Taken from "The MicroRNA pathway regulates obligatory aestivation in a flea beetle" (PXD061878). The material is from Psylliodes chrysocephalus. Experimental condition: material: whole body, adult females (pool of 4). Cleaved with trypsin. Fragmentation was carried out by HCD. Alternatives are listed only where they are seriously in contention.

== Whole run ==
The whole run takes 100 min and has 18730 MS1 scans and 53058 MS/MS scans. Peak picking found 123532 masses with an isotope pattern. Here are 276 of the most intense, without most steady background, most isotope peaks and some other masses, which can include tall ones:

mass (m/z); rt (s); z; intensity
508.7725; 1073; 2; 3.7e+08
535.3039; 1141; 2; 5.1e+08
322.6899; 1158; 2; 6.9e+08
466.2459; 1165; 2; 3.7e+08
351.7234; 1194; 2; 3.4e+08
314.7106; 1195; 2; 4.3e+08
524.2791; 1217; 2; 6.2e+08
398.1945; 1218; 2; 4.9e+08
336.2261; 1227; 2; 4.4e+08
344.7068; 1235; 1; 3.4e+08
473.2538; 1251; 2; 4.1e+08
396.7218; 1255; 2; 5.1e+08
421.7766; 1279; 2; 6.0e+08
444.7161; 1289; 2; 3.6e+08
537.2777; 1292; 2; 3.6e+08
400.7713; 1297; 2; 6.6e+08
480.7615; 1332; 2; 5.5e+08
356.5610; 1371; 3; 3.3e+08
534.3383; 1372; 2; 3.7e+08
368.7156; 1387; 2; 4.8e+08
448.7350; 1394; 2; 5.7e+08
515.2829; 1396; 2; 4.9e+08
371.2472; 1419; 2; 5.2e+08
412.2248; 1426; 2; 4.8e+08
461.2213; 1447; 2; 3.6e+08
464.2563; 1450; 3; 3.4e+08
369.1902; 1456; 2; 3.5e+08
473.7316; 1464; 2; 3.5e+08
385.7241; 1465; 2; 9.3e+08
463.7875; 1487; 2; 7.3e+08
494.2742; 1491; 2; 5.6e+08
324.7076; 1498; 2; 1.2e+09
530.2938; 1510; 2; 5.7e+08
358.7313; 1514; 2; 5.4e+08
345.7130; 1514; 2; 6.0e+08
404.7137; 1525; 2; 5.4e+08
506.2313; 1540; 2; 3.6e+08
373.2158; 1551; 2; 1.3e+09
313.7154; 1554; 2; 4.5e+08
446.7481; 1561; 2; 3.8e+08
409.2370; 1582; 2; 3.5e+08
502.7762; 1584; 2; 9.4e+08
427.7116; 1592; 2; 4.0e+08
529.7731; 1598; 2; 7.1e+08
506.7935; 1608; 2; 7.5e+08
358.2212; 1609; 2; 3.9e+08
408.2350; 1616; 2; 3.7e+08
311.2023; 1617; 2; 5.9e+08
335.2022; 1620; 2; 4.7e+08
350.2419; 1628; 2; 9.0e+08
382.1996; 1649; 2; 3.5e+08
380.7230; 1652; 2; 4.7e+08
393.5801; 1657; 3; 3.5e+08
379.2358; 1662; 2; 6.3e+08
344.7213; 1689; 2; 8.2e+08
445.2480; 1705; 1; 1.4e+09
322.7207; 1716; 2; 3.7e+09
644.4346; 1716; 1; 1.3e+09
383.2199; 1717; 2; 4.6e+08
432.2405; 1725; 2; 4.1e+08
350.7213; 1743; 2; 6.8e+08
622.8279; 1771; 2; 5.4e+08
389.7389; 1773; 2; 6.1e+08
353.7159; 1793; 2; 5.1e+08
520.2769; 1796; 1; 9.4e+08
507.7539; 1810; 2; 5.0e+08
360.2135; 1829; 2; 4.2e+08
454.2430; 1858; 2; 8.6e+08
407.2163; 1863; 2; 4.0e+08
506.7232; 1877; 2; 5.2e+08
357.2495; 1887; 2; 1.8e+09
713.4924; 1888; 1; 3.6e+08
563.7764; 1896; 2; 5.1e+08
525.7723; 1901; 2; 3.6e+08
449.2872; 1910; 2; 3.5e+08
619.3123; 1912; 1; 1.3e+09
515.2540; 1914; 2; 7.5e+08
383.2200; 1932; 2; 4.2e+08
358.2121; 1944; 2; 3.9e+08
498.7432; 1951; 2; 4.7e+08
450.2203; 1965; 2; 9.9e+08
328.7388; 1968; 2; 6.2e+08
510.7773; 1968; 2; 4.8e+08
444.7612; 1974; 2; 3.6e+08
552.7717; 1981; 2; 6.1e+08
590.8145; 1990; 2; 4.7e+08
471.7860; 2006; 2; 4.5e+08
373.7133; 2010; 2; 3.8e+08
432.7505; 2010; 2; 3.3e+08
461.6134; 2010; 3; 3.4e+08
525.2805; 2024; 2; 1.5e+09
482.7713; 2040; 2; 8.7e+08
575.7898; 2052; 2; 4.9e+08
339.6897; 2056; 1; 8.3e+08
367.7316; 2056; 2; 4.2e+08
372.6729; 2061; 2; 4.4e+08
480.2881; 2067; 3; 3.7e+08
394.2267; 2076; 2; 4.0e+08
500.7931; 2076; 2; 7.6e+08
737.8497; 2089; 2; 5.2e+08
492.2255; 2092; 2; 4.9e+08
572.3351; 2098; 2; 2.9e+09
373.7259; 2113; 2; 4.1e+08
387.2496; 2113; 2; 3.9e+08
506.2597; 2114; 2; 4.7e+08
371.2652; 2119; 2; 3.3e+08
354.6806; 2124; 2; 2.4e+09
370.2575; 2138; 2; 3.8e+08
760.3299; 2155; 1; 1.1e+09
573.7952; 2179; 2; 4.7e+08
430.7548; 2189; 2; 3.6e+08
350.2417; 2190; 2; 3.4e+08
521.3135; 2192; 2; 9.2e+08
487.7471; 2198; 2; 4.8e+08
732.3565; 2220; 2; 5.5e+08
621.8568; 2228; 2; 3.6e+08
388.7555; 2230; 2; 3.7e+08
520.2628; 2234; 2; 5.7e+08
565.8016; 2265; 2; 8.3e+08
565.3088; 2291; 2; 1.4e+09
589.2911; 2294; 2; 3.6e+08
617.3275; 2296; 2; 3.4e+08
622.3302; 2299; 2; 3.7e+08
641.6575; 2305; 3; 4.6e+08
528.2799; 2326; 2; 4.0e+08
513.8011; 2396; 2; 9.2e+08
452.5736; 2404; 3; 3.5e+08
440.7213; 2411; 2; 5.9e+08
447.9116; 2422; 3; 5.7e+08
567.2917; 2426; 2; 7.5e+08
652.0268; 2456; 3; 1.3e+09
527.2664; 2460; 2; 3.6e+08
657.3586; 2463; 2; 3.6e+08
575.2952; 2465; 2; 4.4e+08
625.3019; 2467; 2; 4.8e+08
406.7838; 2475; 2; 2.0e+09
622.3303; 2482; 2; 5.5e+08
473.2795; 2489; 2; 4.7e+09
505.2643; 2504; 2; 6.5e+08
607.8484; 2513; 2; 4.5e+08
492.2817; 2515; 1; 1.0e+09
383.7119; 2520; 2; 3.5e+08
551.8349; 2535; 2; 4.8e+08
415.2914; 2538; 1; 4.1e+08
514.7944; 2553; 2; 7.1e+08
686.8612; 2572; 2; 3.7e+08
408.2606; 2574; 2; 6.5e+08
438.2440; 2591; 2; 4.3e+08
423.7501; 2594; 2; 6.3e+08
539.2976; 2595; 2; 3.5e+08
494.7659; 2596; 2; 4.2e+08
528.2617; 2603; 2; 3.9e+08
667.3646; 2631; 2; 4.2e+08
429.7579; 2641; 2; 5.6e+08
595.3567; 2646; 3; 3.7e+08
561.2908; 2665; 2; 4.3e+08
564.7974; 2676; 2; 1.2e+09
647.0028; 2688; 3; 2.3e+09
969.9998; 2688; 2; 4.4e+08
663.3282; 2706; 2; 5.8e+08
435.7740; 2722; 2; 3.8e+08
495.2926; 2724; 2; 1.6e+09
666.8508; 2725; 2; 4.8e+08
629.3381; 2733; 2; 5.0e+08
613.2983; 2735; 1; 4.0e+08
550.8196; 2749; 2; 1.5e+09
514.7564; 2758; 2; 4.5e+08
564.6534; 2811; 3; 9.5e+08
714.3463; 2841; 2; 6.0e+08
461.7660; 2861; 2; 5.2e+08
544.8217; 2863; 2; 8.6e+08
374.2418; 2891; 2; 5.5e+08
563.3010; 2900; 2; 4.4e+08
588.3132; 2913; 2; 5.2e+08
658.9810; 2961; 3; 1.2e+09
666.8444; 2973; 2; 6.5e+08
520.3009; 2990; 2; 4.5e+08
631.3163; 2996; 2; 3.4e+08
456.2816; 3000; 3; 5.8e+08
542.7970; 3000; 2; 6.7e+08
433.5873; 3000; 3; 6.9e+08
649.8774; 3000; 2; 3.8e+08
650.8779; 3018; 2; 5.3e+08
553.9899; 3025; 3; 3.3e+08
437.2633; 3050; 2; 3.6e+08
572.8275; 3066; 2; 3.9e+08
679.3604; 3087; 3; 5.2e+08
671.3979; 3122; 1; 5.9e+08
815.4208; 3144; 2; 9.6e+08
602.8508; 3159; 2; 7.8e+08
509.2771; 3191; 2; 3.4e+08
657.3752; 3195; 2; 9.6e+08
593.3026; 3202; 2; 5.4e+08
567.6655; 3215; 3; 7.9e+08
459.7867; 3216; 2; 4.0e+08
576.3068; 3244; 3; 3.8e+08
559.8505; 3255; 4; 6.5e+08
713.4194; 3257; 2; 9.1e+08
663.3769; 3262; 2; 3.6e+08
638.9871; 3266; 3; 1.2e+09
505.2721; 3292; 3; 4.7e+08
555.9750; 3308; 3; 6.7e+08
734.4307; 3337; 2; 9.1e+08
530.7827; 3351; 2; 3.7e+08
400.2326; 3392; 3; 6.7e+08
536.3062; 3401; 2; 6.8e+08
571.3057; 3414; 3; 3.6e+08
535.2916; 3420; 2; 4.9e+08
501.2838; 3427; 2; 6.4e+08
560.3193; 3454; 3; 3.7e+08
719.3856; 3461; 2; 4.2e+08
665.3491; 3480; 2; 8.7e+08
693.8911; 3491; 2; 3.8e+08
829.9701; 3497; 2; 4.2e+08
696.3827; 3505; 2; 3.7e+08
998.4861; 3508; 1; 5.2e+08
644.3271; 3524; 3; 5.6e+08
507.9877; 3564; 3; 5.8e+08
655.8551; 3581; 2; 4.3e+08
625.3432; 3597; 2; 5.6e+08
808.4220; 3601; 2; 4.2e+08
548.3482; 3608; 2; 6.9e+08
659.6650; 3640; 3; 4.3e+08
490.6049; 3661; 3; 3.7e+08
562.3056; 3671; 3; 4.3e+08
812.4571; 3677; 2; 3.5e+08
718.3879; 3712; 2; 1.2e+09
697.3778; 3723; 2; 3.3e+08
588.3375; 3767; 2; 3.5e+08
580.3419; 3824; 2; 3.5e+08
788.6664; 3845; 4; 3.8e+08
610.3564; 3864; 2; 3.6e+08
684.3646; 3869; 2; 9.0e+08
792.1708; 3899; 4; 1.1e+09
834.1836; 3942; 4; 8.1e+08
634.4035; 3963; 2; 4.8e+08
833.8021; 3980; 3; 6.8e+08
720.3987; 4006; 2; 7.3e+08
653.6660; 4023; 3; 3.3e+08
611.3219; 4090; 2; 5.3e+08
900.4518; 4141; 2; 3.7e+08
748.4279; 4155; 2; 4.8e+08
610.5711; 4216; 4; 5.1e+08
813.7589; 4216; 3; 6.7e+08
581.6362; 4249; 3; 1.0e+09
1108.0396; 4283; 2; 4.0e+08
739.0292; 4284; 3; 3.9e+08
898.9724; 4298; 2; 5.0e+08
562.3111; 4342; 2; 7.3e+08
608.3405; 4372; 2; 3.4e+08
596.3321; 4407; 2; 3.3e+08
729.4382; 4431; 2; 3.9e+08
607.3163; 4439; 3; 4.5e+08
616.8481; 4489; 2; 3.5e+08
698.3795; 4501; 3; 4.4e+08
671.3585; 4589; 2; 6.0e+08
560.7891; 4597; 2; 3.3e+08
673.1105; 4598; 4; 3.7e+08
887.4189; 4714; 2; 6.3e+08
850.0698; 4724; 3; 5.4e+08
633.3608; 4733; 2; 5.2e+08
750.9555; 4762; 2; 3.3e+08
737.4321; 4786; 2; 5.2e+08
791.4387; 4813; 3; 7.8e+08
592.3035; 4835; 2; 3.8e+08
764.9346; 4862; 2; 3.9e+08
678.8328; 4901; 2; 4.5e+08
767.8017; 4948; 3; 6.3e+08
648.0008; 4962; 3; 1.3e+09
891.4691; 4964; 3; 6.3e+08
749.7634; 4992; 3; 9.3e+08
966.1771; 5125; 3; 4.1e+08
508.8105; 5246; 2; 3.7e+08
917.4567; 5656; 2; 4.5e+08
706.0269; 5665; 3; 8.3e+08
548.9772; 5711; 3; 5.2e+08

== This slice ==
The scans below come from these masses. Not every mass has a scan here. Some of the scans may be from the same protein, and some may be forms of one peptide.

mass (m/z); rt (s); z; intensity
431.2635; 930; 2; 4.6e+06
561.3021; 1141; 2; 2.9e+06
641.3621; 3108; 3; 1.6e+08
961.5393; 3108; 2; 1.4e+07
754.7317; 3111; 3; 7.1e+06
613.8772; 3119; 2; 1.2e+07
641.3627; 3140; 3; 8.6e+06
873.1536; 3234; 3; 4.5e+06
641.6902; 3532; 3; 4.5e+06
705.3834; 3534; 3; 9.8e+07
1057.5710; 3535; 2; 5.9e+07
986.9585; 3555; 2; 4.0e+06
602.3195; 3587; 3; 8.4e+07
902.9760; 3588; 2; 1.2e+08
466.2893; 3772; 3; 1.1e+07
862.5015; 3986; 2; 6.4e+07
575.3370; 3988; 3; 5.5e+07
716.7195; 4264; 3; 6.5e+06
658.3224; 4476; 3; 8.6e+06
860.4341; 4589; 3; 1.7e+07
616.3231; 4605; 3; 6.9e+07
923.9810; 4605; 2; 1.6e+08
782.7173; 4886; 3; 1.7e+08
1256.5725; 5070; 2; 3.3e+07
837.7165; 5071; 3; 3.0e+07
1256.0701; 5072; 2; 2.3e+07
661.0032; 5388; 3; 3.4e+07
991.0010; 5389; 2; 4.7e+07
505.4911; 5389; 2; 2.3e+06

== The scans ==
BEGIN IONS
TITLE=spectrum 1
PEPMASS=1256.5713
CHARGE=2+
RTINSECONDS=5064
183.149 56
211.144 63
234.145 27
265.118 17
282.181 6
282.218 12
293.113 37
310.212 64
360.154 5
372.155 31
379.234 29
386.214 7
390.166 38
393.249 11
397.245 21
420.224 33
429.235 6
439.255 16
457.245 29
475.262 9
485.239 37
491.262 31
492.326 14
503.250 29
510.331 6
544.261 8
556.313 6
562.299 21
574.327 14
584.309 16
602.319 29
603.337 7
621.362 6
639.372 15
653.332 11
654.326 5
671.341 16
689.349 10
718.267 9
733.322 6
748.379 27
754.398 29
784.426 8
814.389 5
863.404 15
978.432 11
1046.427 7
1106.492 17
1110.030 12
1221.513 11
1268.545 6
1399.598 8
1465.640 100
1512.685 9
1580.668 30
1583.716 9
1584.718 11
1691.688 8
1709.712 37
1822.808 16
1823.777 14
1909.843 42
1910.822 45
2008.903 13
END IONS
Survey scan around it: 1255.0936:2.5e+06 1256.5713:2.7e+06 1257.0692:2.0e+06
Suggested sequence: EYPIVSIEDPFDQDDWAAWSK with an M+1 precursor (prob. 99%)
From: Enolase (PSYICH_LOCUS12029, A0A9P0GK15)
Ion assignments:
183.149  internal PI-CO
211.144  internal PI
234.145  y2
265.118  a2
293.113  b2
310.212  internal PIV
360.154  internal DPF
372.155  b3-H2O
390.166  b3
397.245  internal PIVS
420.224  y3
429.235  internal VSIE
485.239  b4-H2O
491.262  y4
503.250  b4
510.331  internal PIVSI
562.299  y5
574.327  a5
584.309  b5-H2O
602.319  b5
639.372  internal PIVSIE
671.341  b6-H2O
689.349  b6
718.267  internal PFDQDD
733.322  y12^2
748.379  y6
784.426  b7-H2O
863.404  y7
978.432  y8
1106.492  y9
1221.513  y10
1465.640  y12
1580.668  y13
1691.688  y14-H2O
1709.712  y14
1822.808  y15
2008.903  y17

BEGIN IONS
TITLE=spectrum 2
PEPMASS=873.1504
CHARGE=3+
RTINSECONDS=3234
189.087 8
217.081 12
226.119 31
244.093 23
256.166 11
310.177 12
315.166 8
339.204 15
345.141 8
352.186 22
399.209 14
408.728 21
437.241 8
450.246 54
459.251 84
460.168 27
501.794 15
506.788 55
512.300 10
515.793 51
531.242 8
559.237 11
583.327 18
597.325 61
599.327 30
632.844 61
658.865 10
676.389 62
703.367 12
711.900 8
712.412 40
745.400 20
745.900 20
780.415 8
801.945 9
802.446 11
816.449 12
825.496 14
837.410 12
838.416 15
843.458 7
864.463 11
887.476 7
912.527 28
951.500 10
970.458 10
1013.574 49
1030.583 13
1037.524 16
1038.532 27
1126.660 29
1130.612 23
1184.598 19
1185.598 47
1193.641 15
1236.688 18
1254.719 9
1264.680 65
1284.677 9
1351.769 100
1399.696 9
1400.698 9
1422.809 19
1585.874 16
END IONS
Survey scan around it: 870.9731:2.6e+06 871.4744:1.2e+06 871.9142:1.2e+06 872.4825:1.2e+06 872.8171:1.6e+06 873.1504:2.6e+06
Suggested sequence: RPQSPHLTIYAPQLTSLLSISHR with an M+2 precursor (prob. 99%)
From: Succinate dehydrogenase cytochrome b560 subunit, mitochondrial (PSYICH_LOCUS14747, A0A9P0D929)
Ion assignments:
189.087  internal TS
226.119  internal PQ
339.204  internal PQL
352.186  b6^2
399.209  y3
408.728  b7^2
450.246  b8-H2O^2
459.251  b8^2
506.788  b9-H2O^2
512.300  y4
515.793  b9^2
597.325  b10^2
599.327  y5
632.844  b11^2
676.389  y12^2
703.367  b6
712.412  y6
745.400  b13^2
745.900  b13^2+i
801.945  b14^2
802.446  b14^2+i
816.449  b7
825.496  y7
843.458  b15-H2O^2
887.476  b16-NH3^2
912.527  y8
1013.574  y9
1030.583  b9
1126.660  y10
1193.641  b10
1236.688  a11
1254.719  y11
1264.680  b11
1351.769  y12
1422.809  y13
1585.874  y14

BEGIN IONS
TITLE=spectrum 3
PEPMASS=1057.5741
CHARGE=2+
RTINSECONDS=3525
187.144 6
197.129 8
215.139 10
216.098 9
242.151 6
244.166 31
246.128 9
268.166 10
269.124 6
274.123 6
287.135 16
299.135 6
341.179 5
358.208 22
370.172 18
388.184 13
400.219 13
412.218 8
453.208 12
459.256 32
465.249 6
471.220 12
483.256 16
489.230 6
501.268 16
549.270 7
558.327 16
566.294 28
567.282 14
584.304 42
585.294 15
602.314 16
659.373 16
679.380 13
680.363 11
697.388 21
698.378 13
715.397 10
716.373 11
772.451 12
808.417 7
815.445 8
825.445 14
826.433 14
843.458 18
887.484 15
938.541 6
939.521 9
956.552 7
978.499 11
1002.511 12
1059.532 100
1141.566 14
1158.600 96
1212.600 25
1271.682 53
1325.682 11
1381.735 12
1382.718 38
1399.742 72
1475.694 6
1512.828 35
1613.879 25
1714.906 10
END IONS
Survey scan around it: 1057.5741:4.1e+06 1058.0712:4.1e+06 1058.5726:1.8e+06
Suggested sequence: ITANTTIQIVGDDLTVTNPK (prob. 99%)
From: Enolase (PSYICH_LOCUS12029, A0A9P0GK15)
Ion assignments:
187.144  a2
197.129  b2-H2O
215.139  b2
216.098  internal NT
242.151  internal IQ
244.166  y2
268.166  b3-H2O
269.124  internal TAN-H2O
287.135  internal TAN
341.179  y3-NH3
358.208  y3
388.184  internal TANT
400.219  b4
412.218  internal VTNP
459.256  y4
483.256  b5-H2O
501.268  b5
558.327  y5
584.304  b6-H2O
602.314  b6
659.373  y6
697.388  b7-H2O
698.378  b7-NH3
715.397  b7
772.451  y7
825.445  b8-H2O
826.433  b8-NH3
843.458  b8
887.484  y8
939.521  b9-NH3
1002.511  y9
1059.532  y10
1141.566  y11-NH3
1158.600  y11
1271.682  y12
1381.735  y13-H2O
1382.718  y13-NH3
1399.742  y13
1512.828  y14
1613.879  y15

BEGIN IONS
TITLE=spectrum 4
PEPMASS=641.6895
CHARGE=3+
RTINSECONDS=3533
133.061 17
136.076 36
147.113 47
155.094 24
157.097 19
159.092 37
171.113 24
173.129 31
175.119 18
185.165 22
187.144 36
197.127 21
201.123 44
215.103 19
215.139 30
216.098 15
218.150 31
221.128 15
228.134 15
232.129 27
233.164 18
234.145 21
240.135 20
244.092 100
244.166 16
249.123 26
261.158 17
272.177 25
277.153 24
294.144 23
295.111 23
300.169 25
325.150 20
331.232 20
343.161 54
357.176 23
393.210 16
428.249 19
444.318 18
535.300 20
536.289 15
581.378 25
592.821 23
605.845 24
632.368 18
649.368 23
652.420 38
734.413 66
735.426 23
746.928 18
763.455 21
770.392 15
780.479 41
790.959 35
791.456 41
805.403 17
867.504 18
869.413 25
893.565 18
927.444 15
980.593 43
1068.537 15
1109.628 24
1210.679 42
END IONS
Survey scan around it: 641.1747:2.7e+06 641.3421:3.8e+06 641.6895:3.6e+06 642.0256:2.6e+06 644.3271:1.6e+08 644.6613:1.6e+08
Suggested sequence: VN[Deamidated]QIGTVTESIQAHLLAK (prob. 98%)
From: Enolase (PSYICH_LOCUS12029, A0A9P0GK15)
Ion assignments:
147.113  y1
201.123  y2-NH3
215.103  b2
218.150  y2
325.150  b3-H2O
331.232  y3
343.161  b3
357.176  internal N[Deamidated]QI
444.318  y4
581.378  y5
605.845  y11^2
652.420  y6
734.413  y14^2
763.455  y7-NH3
780.479  y7
790.959  y15^2
791.456  y15^2+i
893.565  y8
980.593  y9
1109.628  y10
1210.679  y11

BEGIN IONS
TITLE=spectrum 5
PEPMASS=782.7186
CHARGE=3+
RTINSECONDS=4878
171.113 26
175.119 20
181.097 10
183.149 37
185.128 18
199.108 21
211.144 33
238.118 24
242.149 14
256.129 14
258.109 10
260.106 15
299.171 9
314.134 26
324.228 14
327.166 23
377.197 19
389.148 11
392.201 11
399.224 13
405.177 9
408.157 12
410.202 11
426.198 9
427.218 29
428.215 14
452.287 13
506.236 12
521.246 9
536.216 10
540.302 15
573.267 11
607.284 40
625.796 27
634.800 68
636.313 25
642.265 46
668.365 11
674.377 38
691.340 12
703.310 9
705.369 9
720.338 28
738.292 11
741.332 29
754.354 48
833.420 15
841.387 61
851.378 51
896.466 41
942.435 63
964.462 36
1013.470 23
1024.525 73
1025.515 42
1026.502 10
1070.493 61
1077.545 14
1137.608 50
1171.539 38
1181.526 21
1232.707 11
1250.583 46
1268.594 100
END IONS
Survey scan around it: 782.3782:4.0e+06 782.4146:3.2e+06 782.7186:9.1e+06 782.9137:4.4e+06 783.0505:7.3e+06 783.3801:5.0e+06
Suggested sequence: LAMQEFMILPTGATSFTEAMR with an M+1 precursor (prob. 99%)
From: Enolase (PSYICH_LOCUS12029, A0A9P0GK15)
Ion assignments:
171.113  internal PT-CO
175.119  y1
181.097  internal PT-H2O
183.149  internal LP-CO
185.128  b2
199.108  internal PT
211.144  internal LP
238.118  internal PTG-H2O
256.129  internal PTG
258.109  internal QE
260.106  internal MQ
324.228  internal ILP
327.166  internal PTGA
377.197  y3
389.148  internal MQE
392.201  internal FMI
405.177  internal QEF
408.157  internal EFM
428.215  internal PTGAT
506.236  y4
521.246  internal EFMI
536.216  internal MQEF
573.267  b5
607.284  y5
625.796  y12-H2O^2
634.800  y12^2
691.340  y13^2
703.310  b6-NH3
720.338  b6
754.354  y6
841.387  y7
851.378  b7
942.435  y8
964.462  b8
1013.470  y9
1070.493  y10
1077.545  b9
1171.539  y11
1250.583  y12-H2O
1268.594  y12

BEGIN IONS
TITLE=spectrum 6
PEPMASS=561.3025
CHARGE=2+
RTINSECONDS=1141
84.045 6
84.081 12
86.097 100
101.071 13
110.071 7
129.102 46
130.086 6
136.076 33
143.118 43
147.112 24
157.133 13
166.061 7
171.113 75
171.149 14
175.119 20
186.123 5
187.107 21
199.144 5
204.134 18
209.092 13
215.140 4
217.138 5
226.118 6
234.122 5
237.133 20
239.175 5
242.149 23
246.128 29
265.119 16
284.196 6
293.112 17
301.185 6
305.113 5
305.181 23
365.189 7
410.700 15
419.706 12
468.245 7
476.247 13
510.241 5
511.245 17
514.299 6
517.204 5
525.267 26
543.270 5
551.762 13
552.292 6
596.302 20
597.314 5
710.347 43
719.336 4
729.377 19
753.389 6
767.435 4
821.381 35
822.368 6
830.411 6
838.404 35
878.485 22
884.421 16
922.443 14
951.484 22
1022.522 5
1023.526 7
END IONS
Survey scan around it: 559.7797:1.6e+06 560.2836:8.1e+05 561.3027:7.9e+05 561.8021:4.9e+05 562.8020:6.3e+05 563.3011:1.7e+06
Suggested sequence: VAIQNAGYTGK (prob. 99%)
From: Enolase (PSYICH_LOCUS12029, A0A9P0GK15)
Ion assignments:
84.045  imm Q-NH3
84.081  imm K-NH3
86.097  imm L/I
101.071  imm Q
129.102  y1-H2O
130.086  y1-NH3
136.076  imm Y
143.118  a2
147.112  y1
171.113  b2
186.123  y2-H2O
187.107  y2-NH3
204.134  y2
242.149  internal IQ
265.119  internal YT
284.196  b3
305.181  y3
410.700  y8-H2O^2
419.706  y8^2
468.245  y4
476.247  y9^2
525.267  y5
552.292  precursor-H2O^2
596.302  y6
710.347  y7
821.381  y8-NH3
838.404  y8
951.484  y9
1022.522  y10

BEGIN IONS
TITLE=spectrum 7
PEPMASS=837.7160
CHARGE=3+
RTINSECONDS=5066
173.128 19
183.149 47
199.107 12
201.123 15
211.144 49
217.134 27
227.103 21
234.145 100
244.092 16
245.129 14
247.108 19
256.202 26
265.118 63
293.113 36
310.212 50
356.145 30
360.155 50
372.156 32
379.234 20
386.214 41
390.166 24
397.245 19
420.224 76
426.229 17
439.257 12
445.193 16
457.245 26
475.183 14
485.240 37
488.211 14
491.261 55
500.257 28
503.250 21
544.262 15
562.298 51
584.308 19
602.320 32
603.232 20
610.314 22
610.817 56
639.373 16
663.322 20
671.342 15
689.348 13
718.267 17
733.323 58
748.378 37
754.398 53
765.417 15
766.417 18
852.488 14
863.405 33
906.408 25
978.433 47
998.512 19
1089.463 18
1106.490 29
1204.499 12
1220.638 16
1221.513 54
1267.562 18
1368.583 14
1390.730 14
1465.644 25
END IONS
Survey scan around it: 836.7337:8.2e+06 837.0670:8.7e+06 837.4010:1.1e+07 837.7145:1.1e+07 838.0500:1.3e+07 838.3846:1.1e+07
Suggested sequence: EYPIVSIEDPFDQDDWAAWSK (prob. 99%)
From: Enolase (PSYICH_LOCUS12029, A0A9P0GK15)
Ion assignments:
173.128  internal SI-CO
183.149  internal PI-CO
201.123  internal SI
211.144  internal PI
217.134  internal PF-CO
234.145  y2
244.092  internal DQ
245.129  internal PF
265.118  a2
293.113  b2
310.212  internal PIV
360.155  internal DPF
372.156  b3-H2O
390.166  b3
397.245  internal PIVS
420.224  y3
445.193  internal SIED
475.183  internal DPFD
485.240  b4-H2O
488.211  internal PFDQ
491.261  y4
503.250  b4
562.298  y5
584.308  b5-H2O
602.320  b5
639.373  internal PIVSIE
671.342  b6-H2O
689.348  b6
718.267  internal PFDQDD
733.323  y12^2
748.378  y6
863.405  y7
978.433  y8
1089.463  y9-NH3
1106.490  y9
1204.499  y10-NH3
1221.513  y10
1368.583  y11
1465.644  y12

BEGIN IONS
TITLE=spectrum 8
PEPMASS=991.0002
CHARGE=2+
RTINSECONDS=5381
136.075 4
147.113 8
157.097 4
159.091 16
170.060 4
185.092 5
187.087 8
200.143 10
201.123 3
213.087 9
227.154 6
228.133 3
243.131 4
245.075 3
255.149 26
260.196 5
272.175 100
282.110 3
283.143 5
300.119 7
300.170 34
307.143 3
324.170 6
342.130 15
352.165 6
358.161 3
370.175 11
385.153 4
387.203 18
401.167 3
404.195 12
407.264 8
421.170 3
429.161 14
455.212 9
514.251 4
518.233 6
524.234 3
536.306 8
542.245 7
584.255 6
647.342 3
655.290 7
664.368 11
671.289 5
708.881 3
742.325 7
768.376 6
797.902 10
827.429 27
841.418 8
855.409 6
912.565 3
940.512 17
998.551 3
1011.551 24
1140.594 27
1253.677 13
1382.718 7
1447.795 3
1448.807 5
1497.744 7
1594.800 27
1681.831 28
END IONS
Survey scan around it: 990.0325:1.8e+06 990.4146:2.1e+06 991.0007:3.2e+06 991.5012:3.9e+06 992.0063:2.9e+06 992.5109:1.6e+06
Suggested sequence: WISPDELEALYQEFIK (prob. 99%)
From: Enolase (PSYICH_LOCUS12029, A0A9P0GK15)
Ion assignments:
136.075  imm Y
147.113  y1
157.097  internal SP-CO
159.091  imm W
185.092  internal SP
201.123  internal IS
213.087  internal PD
243.131  internal EL
245.075  internal DE
260.196  y2
272.175  a2
282.110  internal SPD-H2O
300.119  internal SPD
300.170  b2
342.130  internal PDE
358.161  internal DEL
387.203  b3
407.264  y3
421.170  internal YQE
429.161  internal SPDE
455.212  internal PDEL
536.306  y4
584.255  internal PDELE
647.342  y5-NH3
655.290  internal PDELEA
664.368  y5
797.902  y13^2
827.429  y6
940.512  y7
1011.551  y8
1140.594  y9
1253.677  y10
1382.718  y11
1497.744  y12
1594.800  y13
1681.831  y14

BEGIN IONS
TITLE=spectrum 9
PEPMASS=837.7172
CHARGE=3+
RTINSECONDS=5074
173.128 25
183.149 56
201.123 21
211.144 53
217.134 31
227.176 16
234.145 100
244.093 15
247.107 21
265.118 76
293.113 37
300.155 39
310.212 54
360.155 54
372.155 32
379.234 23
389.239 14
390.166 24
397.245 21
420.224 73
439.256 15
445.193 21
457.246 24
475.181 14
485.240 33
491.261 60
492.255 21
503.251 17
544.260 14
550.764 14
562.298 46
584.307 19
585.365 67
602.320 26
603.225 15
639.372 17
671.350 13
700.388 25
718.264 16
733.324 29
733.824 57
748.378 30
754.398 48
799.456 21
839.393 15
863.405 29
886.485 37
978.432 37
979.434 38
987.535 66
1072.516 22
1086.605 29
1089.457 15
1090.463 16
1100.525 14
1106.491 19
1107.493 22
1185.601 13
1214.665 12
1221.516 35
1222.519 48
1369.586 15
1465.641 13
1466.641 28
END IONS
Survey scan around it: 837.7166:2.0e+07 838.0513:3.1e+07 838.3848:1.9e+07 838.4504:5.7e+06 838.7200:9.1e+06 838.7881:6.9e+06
The same precursor as scan 7 and at about the same time. Shared peaks include that scan's y5, y6, y7, y8, y9, y10, y12 and y12^2.
Suggested sequence: EYPIVSIEDPFDQDDWAAWSK (prob. 99%)
From: Enolase (PSYICH_LOCUS12029, A0A9P0GK15)
Ion assignments:
234.145  y2
265.118  a2
293.113  b2
310.212  internal PIV
360.155  internal DPF
372.155  b3-H2O
390.166  b3
397.245  internal PIVS
420.224  y3
445.193  internal SIED
475.181  internal DPFD
485.240  b4-H2O
491.261  y4
503.251  b4
562.298  y5
584.307  b5-H2O
602.320  b5
639.372  internal PIVSIE
718.264  internal PFDQDD
733.324  y12^2
748.378  y6
863.405  y7
978.432  y8
979.434  y8+i
1089.457  y9-NH3
1090.463  y9-NH3+i
1106.491  y9
1107.493  y9+i
1221.516  y10
1222.519  y10+i
1465.641  y12

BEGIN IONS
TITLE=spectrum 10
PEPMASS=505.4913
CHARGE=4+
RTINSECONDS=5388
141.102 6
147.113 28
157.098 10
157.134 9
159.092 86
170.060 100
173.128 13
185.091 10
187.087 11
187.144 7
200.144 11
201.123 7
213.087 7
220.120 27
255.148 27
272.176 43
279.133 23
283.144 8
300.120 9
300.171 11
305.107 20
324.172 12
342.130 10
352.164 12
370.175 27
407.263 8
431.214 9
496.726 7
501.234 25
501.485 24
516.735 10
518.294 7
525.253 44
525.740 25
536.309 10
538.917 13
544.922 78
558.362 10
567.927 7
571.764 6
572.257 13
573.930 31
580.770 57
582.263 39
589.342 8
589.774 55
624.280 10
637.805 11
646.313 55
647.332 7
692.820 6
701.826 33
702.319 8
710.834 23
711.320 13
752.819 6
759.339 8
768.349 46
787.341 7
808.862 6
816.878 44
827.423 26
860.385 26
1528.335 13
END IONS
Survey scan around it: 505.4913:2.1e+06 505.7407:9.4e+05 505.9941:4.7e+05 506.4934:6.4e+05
Suggested sequence: none found

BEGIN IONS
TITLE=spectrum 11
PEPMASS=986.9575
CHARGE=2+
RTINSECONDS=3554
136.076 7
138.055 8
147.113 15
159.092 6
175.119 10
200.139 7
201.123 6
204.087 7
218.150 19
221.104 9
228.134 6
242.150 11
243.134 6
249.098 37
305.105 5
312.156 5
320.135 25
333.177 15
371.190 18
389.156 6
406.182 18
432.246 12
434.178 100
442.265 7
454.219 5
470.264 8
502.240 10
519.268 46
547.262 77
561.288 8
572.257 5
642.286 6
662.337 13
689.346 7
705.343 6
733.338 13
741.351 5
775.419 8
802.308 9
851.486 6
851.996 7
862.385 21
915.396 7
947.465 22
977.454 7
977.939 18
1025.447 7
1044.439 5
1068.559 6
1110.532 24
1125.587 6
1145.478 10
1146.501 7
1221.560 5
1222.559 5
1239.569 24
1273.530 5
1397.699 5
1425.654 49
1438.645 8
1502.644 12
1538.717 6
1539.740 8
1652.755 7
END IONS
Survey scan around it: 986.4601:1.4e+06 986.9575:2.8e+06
Suggested sequence: AGLEVTQQTEIDDFM[Oxidation]MK with an M+1 precursor (prob. 45%); else AGLEVTQQTEIDDFMM[Oxidation]K with an M+1 precursor (prob. 40%)
Too few site-determining ions to place the modification firmly.
From: Enolase (PSYICH_LOCUS12029, A0A9P0GK15)
Ion assignments under the best match:
147.113  y1
242.150  b3
371.190  b4
442.265  a5
470.264  b5
572.257  y4
802.308  y6
915.396  y7
977.454  precursor-H2O^2
977.939  precursor-NH3^2
1044.439  y8
1145.478  y9
1273.530  y10
1438.645  y12-CH4SO
1502.644  y12

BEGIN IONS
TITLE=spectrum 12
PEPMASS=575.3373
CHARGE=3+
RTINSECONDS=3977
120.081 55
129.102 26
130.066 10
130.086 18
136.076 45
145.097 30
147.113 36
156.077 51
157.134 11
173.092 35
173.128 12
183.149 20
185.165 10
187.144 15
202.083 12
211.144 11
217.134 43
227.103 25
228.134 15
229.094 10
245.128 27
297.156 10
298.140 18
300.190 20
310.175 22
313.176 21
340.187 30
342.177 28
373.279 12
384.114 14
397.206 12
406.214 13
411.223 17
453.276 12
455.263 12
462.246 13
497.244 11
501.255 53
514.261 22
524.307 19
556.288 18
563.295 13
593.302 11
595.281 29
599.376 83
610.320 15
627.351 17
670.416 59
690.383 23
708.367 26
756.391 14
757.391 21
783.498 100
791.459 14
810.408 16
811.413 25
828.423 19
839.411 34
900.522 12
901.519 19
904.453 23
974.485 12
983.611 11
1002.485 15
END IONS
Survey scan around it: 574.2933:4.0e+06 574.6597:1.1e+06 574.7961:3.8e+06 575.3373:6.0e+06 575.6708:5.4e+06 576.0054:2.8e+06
Suggested sequence: TAINNINSIIAPELIK (prob. 99%)
From: Enolase (PSYICH_LOCUS12029, A0A9P0GK15)
Ion assignments:
129.102  y1-H2O
130.086  y1-NH3
145.097  a2
147.113  y1
173.092  b2
187.144  y3^2
298.140  internal APE
300.190  y5^2
340.187  internal PEL
342.177  internal INN
373.279  y3
411.223  internal IAPE
455.263  internal INNI
514.261  b5
599.376  y5
610.320  b6-NH3
627.351  b6
670.416  y6
783.498  y7
810.408  b8-H2O
828.423  b8
983.611  y9

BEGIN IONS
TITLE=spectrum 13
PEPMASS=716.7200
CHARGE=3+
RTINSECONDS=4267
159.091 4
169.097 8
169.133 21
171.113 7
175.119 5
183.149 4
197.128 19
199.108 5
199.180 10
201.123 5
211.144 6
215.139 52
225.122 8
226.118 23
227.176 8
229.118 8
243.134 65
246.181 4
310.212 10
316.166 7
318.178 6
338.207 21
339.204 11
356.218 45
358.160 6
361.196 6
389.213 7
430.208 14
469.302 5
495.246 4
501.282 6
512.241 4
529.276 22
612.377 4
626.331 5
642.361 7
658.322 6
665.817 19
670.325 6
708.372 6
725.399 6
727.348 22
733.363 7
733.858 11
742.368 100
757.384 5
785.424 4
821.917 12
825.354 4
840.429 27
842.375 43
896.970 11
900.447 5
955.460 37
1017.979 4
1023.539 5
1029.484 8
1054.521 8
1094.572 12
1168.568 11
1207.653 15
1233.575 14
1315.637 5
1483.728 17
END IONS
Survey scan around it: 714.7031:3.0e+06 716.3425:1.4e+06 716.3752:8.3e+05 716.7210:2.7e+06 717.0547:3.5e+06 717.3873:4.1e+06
Suggested sequence: EIILPVPAFNVIN[Deamidated]GGSHAGNK (prob. 99%)
From: Enolase (PSYICH_LOCUS12029, A0A9P0GK15)
Ion assignments:
169.097  internal PA
169.133  internal PV-CO
183.149  internal LP-CO
197.128  internal PV
199.180  internal II-CO
201.123  internal IN[Deamidated]-CO
211.144  internal LP
215.139  a2
225.122  b2-H2O
227.176  internal II
229.118  internal IN[Deamidated]
243.134  b2
310.212  internal LPV
316.166  internal PAF
318.178  y3
338.207  b3-H2O
356.218  b3
389.213  y4
430.208  internal PAFN
469.302  b4
529.276  internal PAFNV
626.331  internal PVPAFN
642.361  internal PAFNVI
658.322  y13^2
670.325  y7
727.348  y8
733.363  y15-H2O^2
733.858  y15-NH3^2
742.368  y15^2
825.354  y9-NH3
840.429  y17^2
842.375  y9
896.970  y18^2
955.460  y10
1054.521  y11
1168.568  y12
1315.637  y13
1483.728  y15

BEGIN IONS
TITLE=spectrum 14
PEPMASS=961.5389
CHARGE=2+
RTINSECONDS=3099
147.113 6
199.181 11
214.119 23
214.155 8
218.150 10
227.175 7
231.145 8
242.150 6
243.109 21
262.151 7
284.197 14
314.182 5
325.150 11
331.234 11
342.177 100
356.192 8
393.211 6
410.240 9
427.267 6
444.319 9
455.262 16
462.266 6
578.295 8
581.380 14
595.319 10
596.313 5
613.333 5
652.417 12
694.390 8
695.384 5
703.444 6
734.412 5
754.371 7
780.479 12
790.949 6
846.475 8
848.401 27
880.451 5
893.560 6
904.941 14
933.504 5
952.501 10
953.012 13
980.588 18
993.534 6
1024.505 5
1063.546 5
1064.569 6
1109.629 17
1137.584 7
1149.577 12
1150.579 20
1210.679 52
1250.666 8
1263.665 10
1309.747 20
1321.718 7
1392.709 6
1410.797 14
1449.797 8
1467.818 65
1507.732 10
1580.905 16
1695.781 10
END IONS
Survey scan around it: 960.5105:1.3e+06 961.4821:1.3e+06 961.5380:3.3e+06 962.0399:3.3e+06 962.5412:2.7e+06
Relative to scan 4, the neutral mass is about 0.98 Da lighter. The peaks in common include scan 4's y6, y7, y8, y9, y10, y11, y14^2 and y15^2. Shifted by that mass: scan 4's b2 to 214.119, b3 to 342.177.
Suggested sequence: VNQIGTVTESIQAHLLAK (prob. 99%)
From: Enolase (PSYICH_LOCUS12029, A0A9P0GK15)
Ion assignments:
147.113  y1
199.181  internal LL-CO
214.119  b2
214.155  internal QI-CO
218.150  y2
227.175  internal LL
242.150  internal QI
243.109  internal NQ
314.182  a3
325.150  b3-NH3
331.234  y3
342.177  b3
356.192  internal NQI
427.267  a4
444.319  y4
455.262  b4
581.380  y5
595.319  b6-H2O
613.333  b6
652.417  y6
694.390  b7-H2O
734.412  y14^2
780.479  y7
790.949  y15^2
846.475  y16-NH3^2
893.560  y8
980.588  y9
1109.629  y10
1210.679  y11
1309.747  y12
1410.797  y13
1449.797  y14-H2O
1467.818  y14
1580.905  y15

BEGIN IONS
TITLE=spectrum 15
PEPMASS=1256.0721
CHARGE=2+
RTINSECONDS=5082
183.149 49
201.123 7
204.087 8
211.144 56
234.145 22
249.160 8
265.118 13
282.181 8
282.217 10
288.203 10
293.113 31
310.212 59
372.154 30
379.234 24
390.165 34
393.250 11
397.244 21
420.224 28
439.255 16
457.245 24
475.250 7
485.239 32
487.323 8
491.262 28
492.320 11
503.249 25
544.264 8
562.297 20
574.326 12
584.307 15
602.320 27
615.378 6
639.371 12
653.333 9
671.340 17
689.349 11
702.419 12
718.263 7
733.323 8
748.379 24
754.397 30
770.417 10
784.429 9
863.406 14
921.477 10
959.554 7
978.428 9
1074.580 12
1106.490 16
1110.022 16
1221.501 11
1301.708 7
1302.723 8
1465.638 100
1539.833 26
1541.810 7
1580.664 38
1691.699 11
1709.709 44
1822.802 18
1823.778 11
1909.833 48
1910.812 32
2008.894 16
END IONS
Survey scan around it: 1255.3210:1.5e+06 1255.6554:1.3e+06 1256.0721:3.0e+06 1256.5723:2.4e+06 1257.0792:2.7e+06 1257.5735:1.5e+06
Same neutral mass as scan 9, at another charge and at about the same time. The peaks in common include scan 9's y4, y5, y6, y7, y8, y9, y12 and y12^2.
Suggested sequence: EYPIVSIEDPFDQDDWAAWSK (prob. 99%)
From: Enolase (PSYICH_LOCUS12029, A0A9P0GK15)
Ion assignments:
183.149  internal PI-CO
201.123  internal SI
211.144  internal PI
234.145  y2
265.118  a2
293.113  b2
310.212  internal PIV
372.154  b3-H2O
390.165  b3
397.244  internal PIVS
420.224  y3
485.239  b4-H2O
491.262  y4
503.249  b4
562.297  y5
574.326  a5
584.307  b5-H2O
602.320  b5
639.371  internal PIVSIE
671.340  b6-H2O
689.349  b6
718.263  internal PFDQDD
733.323  y12^2
748.379  y6
784.429  b7-H2O
863.406  y7
978.428  y8
1106.490  y9
1110.022  y19^2
1465.638  y12
1580.664  y13
1691.699  y14-H2O
1709.709  y14
1822.802  y15
1909.833  y16
2008.894  y17

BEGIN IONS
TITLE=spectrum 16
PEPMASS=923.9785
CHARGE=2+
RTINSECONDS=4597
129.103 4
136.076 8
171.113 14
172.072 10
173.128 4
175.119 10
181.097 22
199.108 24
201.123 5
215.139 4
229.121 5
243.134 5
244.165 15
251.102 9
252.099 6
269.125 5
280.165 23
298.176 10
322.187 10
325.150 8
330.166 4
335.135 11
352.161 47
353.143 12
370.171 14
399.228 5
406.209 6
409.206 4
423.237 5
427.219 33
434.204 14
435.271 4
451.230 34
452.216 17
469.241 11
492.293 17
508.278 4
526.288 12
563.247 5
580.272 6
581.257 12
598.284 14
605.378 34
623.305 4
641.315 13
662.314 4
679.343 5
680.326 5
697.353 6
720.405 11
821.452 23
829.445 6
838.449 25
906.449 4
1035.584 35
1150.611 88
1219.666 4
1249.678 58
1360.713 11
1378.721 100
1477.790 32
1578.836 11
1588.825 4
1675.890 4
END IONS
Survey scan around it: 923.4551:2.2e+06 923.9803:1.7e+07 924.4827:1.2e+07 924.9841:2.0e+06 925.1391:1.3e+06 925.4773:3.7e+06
Suggested sequence: GNPTVEVDLTTDLGLFR (prob. 99%)
From: Enolase (PSYICH_LOCUS12029, A0A9P0GK15)
Ion assignments:
171.113  internal LG
172.072  b2
173.128  internal TV-CO
175.119  y1
181.097  internal PT-H2O
199.108  internal PT
201.123  internal TV
215.139  internal LT
252.099  b3-NH3
269.125  b3
280.165  internal PTV-H2O
298.176  internal PTV
322.187  y2
330.166  internal TVE
352.161  b4-H2O
353.143  b4-NH3
370.171  b4
427.219  internal PTVE
435.271  y3
451.230  b5-H2O
452.216  b5-NH3
469.241  b5
492.293  y4
526.288  internal PTVEV
580.272  b6-H2O
581.257  b6-NH3
598.284  b6
605.378  y5
641.315  internal PTVEVD
679.343  b7-H2O
680.326  b7-NH3
697.353  b7
720.405  y6
821.452  y7
829.445  y15-H2O^2
838.449  y15^2
1035.584  y9
1150.611  y10
1249.678  y11
1360.713  y12-H2O
1378.721  y12
1477.790  y13
1578.836  y14
1675.890  y15

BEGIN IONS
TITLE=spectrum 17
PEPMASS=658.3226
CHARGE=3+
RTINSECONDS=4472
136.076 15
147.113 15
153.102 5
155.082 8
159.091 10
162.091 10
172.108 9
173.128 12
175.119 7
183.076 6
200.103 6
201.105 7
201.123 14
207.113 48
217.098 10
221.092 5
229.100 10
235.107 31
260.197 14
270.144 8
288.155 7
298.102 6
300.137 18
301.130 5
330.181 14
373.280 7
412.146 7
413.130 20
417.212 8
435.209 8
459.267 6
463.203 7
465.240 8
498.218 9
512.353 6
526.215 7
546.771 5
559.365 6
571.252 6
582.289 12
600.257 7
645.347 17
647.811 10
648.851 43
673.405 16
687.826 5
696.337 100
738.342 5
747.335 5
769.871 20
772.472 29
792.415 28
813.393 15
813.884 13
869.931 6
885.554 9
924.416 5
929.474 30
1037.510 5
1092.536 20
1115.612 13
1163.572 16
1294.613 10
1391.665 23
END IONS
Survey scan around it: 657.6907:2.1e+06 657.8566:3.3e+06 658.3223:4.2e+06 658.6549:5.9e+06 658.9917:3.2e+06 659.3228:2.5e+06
Suggested sequence: FSLSFPMAYHFWNGIR (prob. 99%)
From: Succinate dehydrogenase cytochrome b560 subunit, mitochondrial (PSYICH_LOCUS14747, A0A9P0D929)
Ion assignments:
136.076  imm Y
159.091  imm W
173.128  internal SL-CO
175.119  y1
201.105  internal PM-CO
201.123  internal SL
207.113  a2
217.098  b2-H2O
229.100  internal PM
235.107  b2
270.144  internal SLS-H2O
288.155  internal SLS
300.137  internal PMA
301.130  internal YH
330.181  b3-H2O
417.212  b4-H2O
459.267  y4
463.203  internal SFPM
465.240  y7^2
546.771  y8^2
582.289  b5
600.257  internal PMAYH
645.347  y5
647.811  y10^2
687.826  y11-NH3^2
696.337  y11^2
769.871  y12^2
792.415  y6
813.393  y13^2
869.931  y14^2
929.474  y7
1092.536  y8
1163.572  y9
1294.613  y10
1391.665  y11
Looks chimeric with: QADDIVNWLLK/2 at m/z 657.86, with y1 147.113, b2 200.103, y2 260.197, y3 373.280, y5 673.405, y6 772.472, y7 885.554, y9 1115.612

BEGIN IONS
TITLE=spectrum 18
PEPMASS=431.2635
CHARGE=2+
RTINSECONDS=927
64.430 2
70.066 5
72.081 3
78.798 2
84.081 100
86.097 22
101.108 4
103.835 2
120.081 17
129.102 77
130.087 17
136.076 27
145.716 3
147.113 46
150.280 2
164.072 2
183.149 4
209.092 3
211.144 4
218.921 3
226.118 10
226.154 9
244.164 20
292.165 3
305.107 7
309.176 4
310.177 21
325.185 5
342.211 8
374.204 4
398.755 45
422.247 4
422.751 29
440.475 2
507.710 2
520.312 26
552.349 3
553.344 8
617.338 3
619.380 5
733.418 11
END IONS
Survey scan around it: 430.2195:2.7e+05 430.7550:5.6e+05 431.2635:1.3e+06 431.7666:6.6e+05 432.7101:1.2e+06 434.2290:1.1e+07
Suggested sequence: KNVPLYK (prob. 99%)
From: Enolase (PSYICH_LOCUS12029, A0A9P0GK15)
Ion assignments:
70.066  imm P
72.081  imm V
84.081  imm K-NH3
86.097  imm L/I
101.108  a1
129.102  y1-H2O
130.087  y1-NH3
136.076  imm Y
147.113  y1
183.149  internal PL-CO
211.144  internal PL
226.118  b2-NH3
292.165  y2-H2O
310.177  y2
325.185  b3-NH3
342.211  b3
374.204  internal PLY
422.751  precursor-NH3^2
520.312  y4
552.349  b5
619.380  y5
733.418  y6

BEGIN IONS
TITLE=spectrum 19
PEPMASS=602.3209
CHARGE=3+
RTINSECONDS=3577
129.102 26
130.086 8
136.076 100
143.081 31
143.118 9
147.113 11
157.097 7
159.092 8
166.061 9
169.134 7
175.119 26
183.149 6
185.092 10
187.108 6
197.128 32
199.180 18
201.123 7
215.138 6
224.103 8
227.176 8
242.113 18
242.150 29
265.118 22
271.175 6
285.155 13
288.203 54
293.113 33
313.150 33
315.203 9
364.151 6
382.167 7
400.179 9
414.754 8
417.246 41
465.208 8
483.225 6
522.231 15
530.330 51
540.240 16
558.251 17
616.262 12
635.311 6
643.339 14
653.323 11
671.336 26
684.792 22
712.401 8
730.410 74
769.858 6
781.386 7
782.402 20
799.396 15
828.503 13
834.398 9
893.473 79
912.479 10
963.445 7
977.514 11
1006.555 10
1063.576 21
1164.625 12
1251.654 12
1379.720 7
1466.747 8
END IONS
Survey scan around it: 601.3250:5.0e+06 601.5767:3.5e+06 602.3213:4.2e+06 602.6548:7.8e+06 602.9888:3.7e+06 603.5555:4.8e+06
Suggested sequence: AAVPSGASTGIYEALELR (prob. 99%)
From: Enolase (PSYICH_LOCUS12029, A0A9P0GK15)
Ion assignments:
136.076  imm Y
143.081  b2
157.097  internal PS-CO
169.134  internal VP-CO
175.119  y1
185.092  internal PS
197.128  internal VP
224.103  internal PSG-H2O
242.113  internal PSG
242.150  b3
265.118  internal YE-CO
271.175  y2-NH3
288.203  y2
293.113  internal YE
313.150  internal PSGA
364.151  internal YEA
417.246  y3
530.330  y4
712.401  y6-H2O
730.410  y6
781.386  b10-H2O
782.402  y15^2
799.396  b10
893.473  y7
912.479  b11
1006.555  y8
1063.576  y9
1164.625  y10
1251.654  y11
1379.720  y13
1466.747  y14

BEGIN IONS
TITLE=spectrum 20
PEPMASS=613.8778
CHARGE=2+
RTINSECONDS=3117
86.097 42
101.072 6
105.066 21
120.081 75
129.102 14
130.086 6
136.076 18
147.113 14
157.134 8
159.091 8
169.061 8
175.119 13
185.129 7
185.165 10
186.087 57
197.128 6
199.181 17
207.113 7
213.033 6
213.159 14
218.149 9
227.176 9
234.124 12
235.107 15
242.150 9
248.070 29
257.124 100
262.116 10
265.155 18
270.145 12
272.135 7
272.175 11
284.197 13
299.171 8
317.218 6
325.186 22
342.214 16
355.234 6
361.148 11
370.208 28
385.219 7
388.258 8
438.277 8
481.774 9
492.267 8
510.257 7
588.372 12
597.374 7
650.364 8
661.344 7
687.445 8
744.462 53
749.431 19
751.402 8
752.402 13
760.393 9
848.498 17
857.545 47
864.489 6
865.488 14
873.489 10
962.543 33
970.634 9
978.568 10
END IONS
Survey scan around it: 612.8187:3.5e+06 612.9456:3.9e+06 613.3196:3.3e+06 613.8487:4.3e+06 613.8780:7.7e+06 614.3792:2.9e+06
Suggested sequence: ANAILGVSLAVAK (prob. 99%)
From: Enolase (PSYICH_LOCUS12029, A0A9P0GK15)
Ion assignments:
86.097  imm L/I
129.102  y1-H2O
130.086  y1-NH3
147.113  y1
169.061  b2-NH3
186.087  b2
218.149  y2
242.150  internal AVA
257.124  b3
284.197  internal ILG
299.171  internal NAI
317.218  y3
342.214  a4
355.234  internal AILG
370.208  b4
388.258  y4
588.372  y6
687.445  y7
744.462  y8
857.545  y9
970.634  y10

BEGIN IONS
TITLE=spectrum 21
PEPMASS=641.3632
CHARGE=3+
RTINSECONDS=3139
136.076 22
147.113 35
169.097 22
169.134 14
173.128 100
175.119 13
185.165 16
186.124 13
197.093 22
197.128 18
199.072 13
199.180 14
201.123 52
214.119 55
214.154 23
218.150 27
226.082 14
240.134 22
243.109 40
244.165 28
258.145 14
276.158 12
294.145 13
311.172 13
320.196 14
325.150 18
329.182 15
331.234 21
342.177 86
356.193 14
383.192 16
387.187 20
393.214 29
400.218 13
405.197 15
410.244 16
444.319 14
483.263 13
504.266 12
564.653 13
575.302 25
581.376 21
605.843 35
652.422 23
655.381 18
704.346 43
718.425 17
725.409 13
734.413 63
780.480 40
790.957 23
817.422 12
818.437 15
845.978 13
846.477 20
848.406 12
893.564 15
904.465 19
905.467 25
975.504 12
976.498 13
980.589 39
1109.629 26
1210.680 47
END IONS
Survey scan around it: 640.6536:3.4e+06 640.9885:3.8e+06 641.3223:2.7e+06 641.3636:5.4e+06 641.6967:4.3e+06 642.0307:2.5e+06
The same neutral mass as scan 14, at another charge. The peaks in common include scan 14's y6, y7, y8, y9, y10, y11, y14^2 and y15^2.
Suggested sequence: VNQIGTVTESIQAHLLAK (prob. 99%)
From: Enolase (PSYICH_LOCUS12029, A0A9P0GK15)
Ion assignments:
147.113  y1
186.124  a2
197.093  b2-NH3
201.123  y2-NH3
214.119  b2
218.150  y2
240.134  internal GTV-H2O
243.109  internal NQ
258.145  internal GTV
311.172  internal SIQ-H2O
325.150  b3-NH3
329.182  internal SIQ
331.234  y3
342.177  b3
356.193  internal NQI
400.218  internal QIGT
444.319  y4
581.376  y5
605.843  y11^2
652.422  y6
655.381  y12^2
725.409  y14-H2O^2
734.413  y14^2
780.480  y7
790.957  y15^2
845.978  y16-H2O^2
846.477  y16-NH3^2
893.564  y8
980.589  y9
1109.629  y10
1210.680  y11

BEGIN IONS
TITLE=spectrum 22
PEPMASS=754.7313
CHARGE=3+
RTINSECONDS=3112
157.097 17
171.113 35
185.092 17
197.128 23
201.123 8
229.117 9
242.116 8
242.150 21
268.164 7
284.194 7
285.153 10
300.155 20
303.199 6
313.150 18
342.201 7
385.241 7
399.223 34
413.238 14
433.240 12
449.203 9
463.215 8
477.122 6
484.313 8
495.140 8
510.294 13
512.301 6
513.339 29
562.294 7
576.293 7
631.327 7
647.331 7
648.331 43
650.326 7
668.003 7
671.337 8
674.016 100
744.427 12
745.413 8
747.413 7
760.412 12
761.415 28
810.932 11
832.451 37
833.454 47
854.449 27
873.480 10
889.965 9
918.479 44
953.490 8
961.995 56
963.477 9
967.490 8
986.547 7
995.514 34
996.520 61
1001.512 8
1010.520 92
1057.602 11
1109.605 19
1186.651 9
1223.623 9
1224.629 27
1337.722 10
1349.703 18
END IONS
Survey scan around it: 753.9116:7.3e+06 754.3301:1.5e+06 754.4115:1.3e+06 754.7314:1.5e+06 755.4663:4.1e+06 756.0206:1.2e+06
Suggested sequence: AAVPSGASTGIYEALELRDNVK with an M+1 precursor (prob. 98%)
From: Enolase (PSYICH_LOCUS12029, A0A9P0GK15)
Ion assignments:
242.116  internal PSG
242.150  b3
268.164  internal AVP
313.150  internal PSGA
463.215  internal GIYE
674.016  y19^3
760.412  y13^2
810.932  y14^2
854.449  y15^2
873.480  y7
889.965  y16^2
918.479  y17^2
953.490  y18-NH3^2
961.995  y18^2
1001.512  y19-H2O^2
1010.520  y19^2
1057.602  y9
1186.651  y10
1349.703  y11

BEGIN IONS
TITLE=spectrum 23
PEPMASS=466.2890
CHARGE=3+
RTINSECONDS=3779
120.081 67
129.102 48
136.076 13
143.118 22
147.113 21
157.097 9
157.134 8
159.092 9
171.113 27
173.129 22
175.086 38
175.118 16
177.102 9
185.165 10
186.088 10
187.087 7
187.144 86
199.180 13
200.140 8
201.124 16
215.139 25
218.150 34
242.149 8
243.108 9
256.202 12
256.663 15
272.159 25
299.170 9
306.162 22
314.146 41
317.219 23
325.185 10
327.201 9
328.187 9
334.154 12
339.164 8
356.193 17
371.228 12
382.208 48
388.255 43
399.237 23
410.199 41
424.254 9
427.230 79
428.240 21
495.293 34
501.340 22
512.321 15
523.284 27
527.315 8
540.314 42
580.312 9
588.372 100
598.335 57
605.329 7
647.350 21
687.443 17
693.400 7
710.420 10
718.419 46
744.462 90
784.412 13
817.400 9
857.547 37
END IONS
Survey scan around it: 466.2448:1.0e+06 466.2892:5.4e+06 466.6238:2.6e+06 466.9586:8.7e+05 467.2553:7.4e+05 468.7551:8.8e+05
Against scan 20, the neutral mass is about 170.10 Da heavier. Recurring here: that scan's y1, y2, y3, y4, y6, y7, y8 and y9. Shifted by that mass: that scan's b2 to 356.193 (b4 here), b3 to 427.230 (b5 here), b4 to 540.314 (b6 here).
Suggested sequence: LGANAILGVSLAVAK (prob. 99%)
From: Enolase (PSYICH_LOCUS12029, A0A9P0GK15)
Ion assignments:
129.102  y1-H2O
143.118  a2
147.113  y1
157.097  internal GV
171.113  b2
186.088  internal AN
200.140  y2-H2O
201.124  y2-NH3
218.150  y2
242.149  b3
243.108  internal GAN
272.159  internal SLA
299.170  internal NAI
314.146  internal GANA
317.219  y3
339.164  b4-NH3
356.193  b4
371.228  y4-NH3
388.255  y4
399.237  a5
427.230  b5
501.340  y5
512.321  a6
523.284  b6-NH3
540.314  b6
588.372  y6
687.443  y7
693.400  b8-NH3
710.420  b8
744.462  y8
857.547  y9

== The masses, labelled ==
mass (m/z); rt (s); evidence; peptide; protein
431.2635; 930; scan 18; KNVPLYK; Enolase (A0A9P0GK15)
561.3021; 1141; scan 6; VAIQNAGYTGK; Enolase (A0A9P0GK15)
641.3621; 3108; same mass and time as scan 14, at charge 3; VNQIGTVTESIQAHLLAK; Enolase (A0A9P0GK15)
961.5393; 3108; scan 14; VNQIGTVTESIQAHLLAK; Enolase (A0A9P0GK15)
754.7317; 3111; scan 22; AAVPSGASTGIYEALELRDNVK with an M+1 precursor; Enolase (A0A9P0GK15)
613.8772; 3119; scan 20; ANAILGVSLAVAK; Enolase (A0A9P0GK15)
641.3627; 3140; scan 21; VNQIGTVTESIQAHLLAK; Enolase (A0A9P0GK15)
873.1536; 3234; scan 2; RPQSPHLTIYAPQLTSLLSISHR with an M+2 precursor; Succinate dehydrogenase cytochrome b560 subunit, mitochondrial (A0A9P0D929)
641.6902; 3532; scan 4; VN[Deamidated]QIGTVTESIQAHLLAK; Enolase (A0A9P0GK15)
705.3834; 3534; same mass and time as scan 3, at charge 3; ITANTTIQIVGDDLTVTNPK; Enolase (A0A9P0GK15)
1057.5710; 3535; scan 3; ITANTTIQIVGDDLTVTNPK; Enolase (A0A9P0GK15)
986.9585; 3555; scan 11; AGLEVTQQTEIDDFM[Oxidation]MK with an M+1 precursor (site uncertain); Enolase (A0A9P0GK15)
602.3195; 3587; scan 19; AAVPSGASTGIYEALELR; Enolase (A0A9P0GK15)
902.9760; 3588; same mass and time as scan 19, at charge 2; AAVPSGASTGIYEALELR; Enolase (A0A9P0GK15)
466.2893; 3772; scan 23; LGANAILGVSLAVAK; Enolase (A0A9P0GK15)
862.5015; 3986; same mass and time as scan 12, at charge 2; TAINNINSIIAPELIK; Enolase (A0A9P0GK15)
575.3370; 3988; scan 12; TAINNINSIIAPELIK; Enolase (A0A9P0GK15)
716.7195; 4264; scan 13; EIILPVPAFNVIN[Deamidated]GGSHAGNK; Enolase (A0A9P0GK15)
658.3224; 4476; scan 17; FSLSFPMAYHFWNGIR; Succinate dehydrogenase cytochrome b560 subunit, mitochondrial (A0A9P0D929)
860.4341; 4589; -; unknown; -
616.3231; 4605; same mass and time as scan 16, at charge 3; GNPTVEVDLTTDLGLFR; Enolase (A0A9P0GK15)
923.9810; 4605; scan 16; GNPTVEVDLTTDLGLFR; Enolase (A0A9P0GK15)
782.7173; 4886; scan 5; LAMQEFMILPTGATSFTEAMR with an M+1 precursor; Enolase (A0A9P0GK15)
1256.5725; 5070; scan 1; EYPIVSIEDPFDQDDWAAWSK with an M+1 precursor; Enolase (A0A9P0GK15)
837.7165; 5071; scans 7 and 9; EYPIVSIEDPFDQDDWAAWSK; Enolase (A0A9P0GK15)
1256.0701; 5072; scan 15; EYPIVSIEDPFDQDDWAAWSK; Enolase (A0A9P0GK15)
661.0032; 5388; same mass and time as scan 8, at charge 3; WISPDELEALYQEFIK; Enolase (A0A9P0GK15)
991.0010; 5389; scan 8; WISPDELEALYQEFIK; Enolase (A0A9P0GK15)
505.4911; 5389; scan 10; unknown; -

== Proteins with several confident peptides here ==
- Scans 1, 3, 4, 5, 6, 7, 8, 9, 11, 12, 13, 14, 15, 16, 18, 19, 20, 21, 22 and 23: 15 peptides of Enolase (PSYICH_LOCUS12029, A0A9P0GK15). These scans cover residues 82-120, 130-162, 172-186, 192-198, 208-249, 295-305, 337-393 and 411-428 of its 499 residues.
- Scans 2 and 17: 2 peptides of Succinate dehydrogenase cytochrome b560 subunit, mitochondrial (PSYICH_LOCUS14747, A0A9P0D929). These scans cover residues 54-76 and 120-135 of its 171 residues.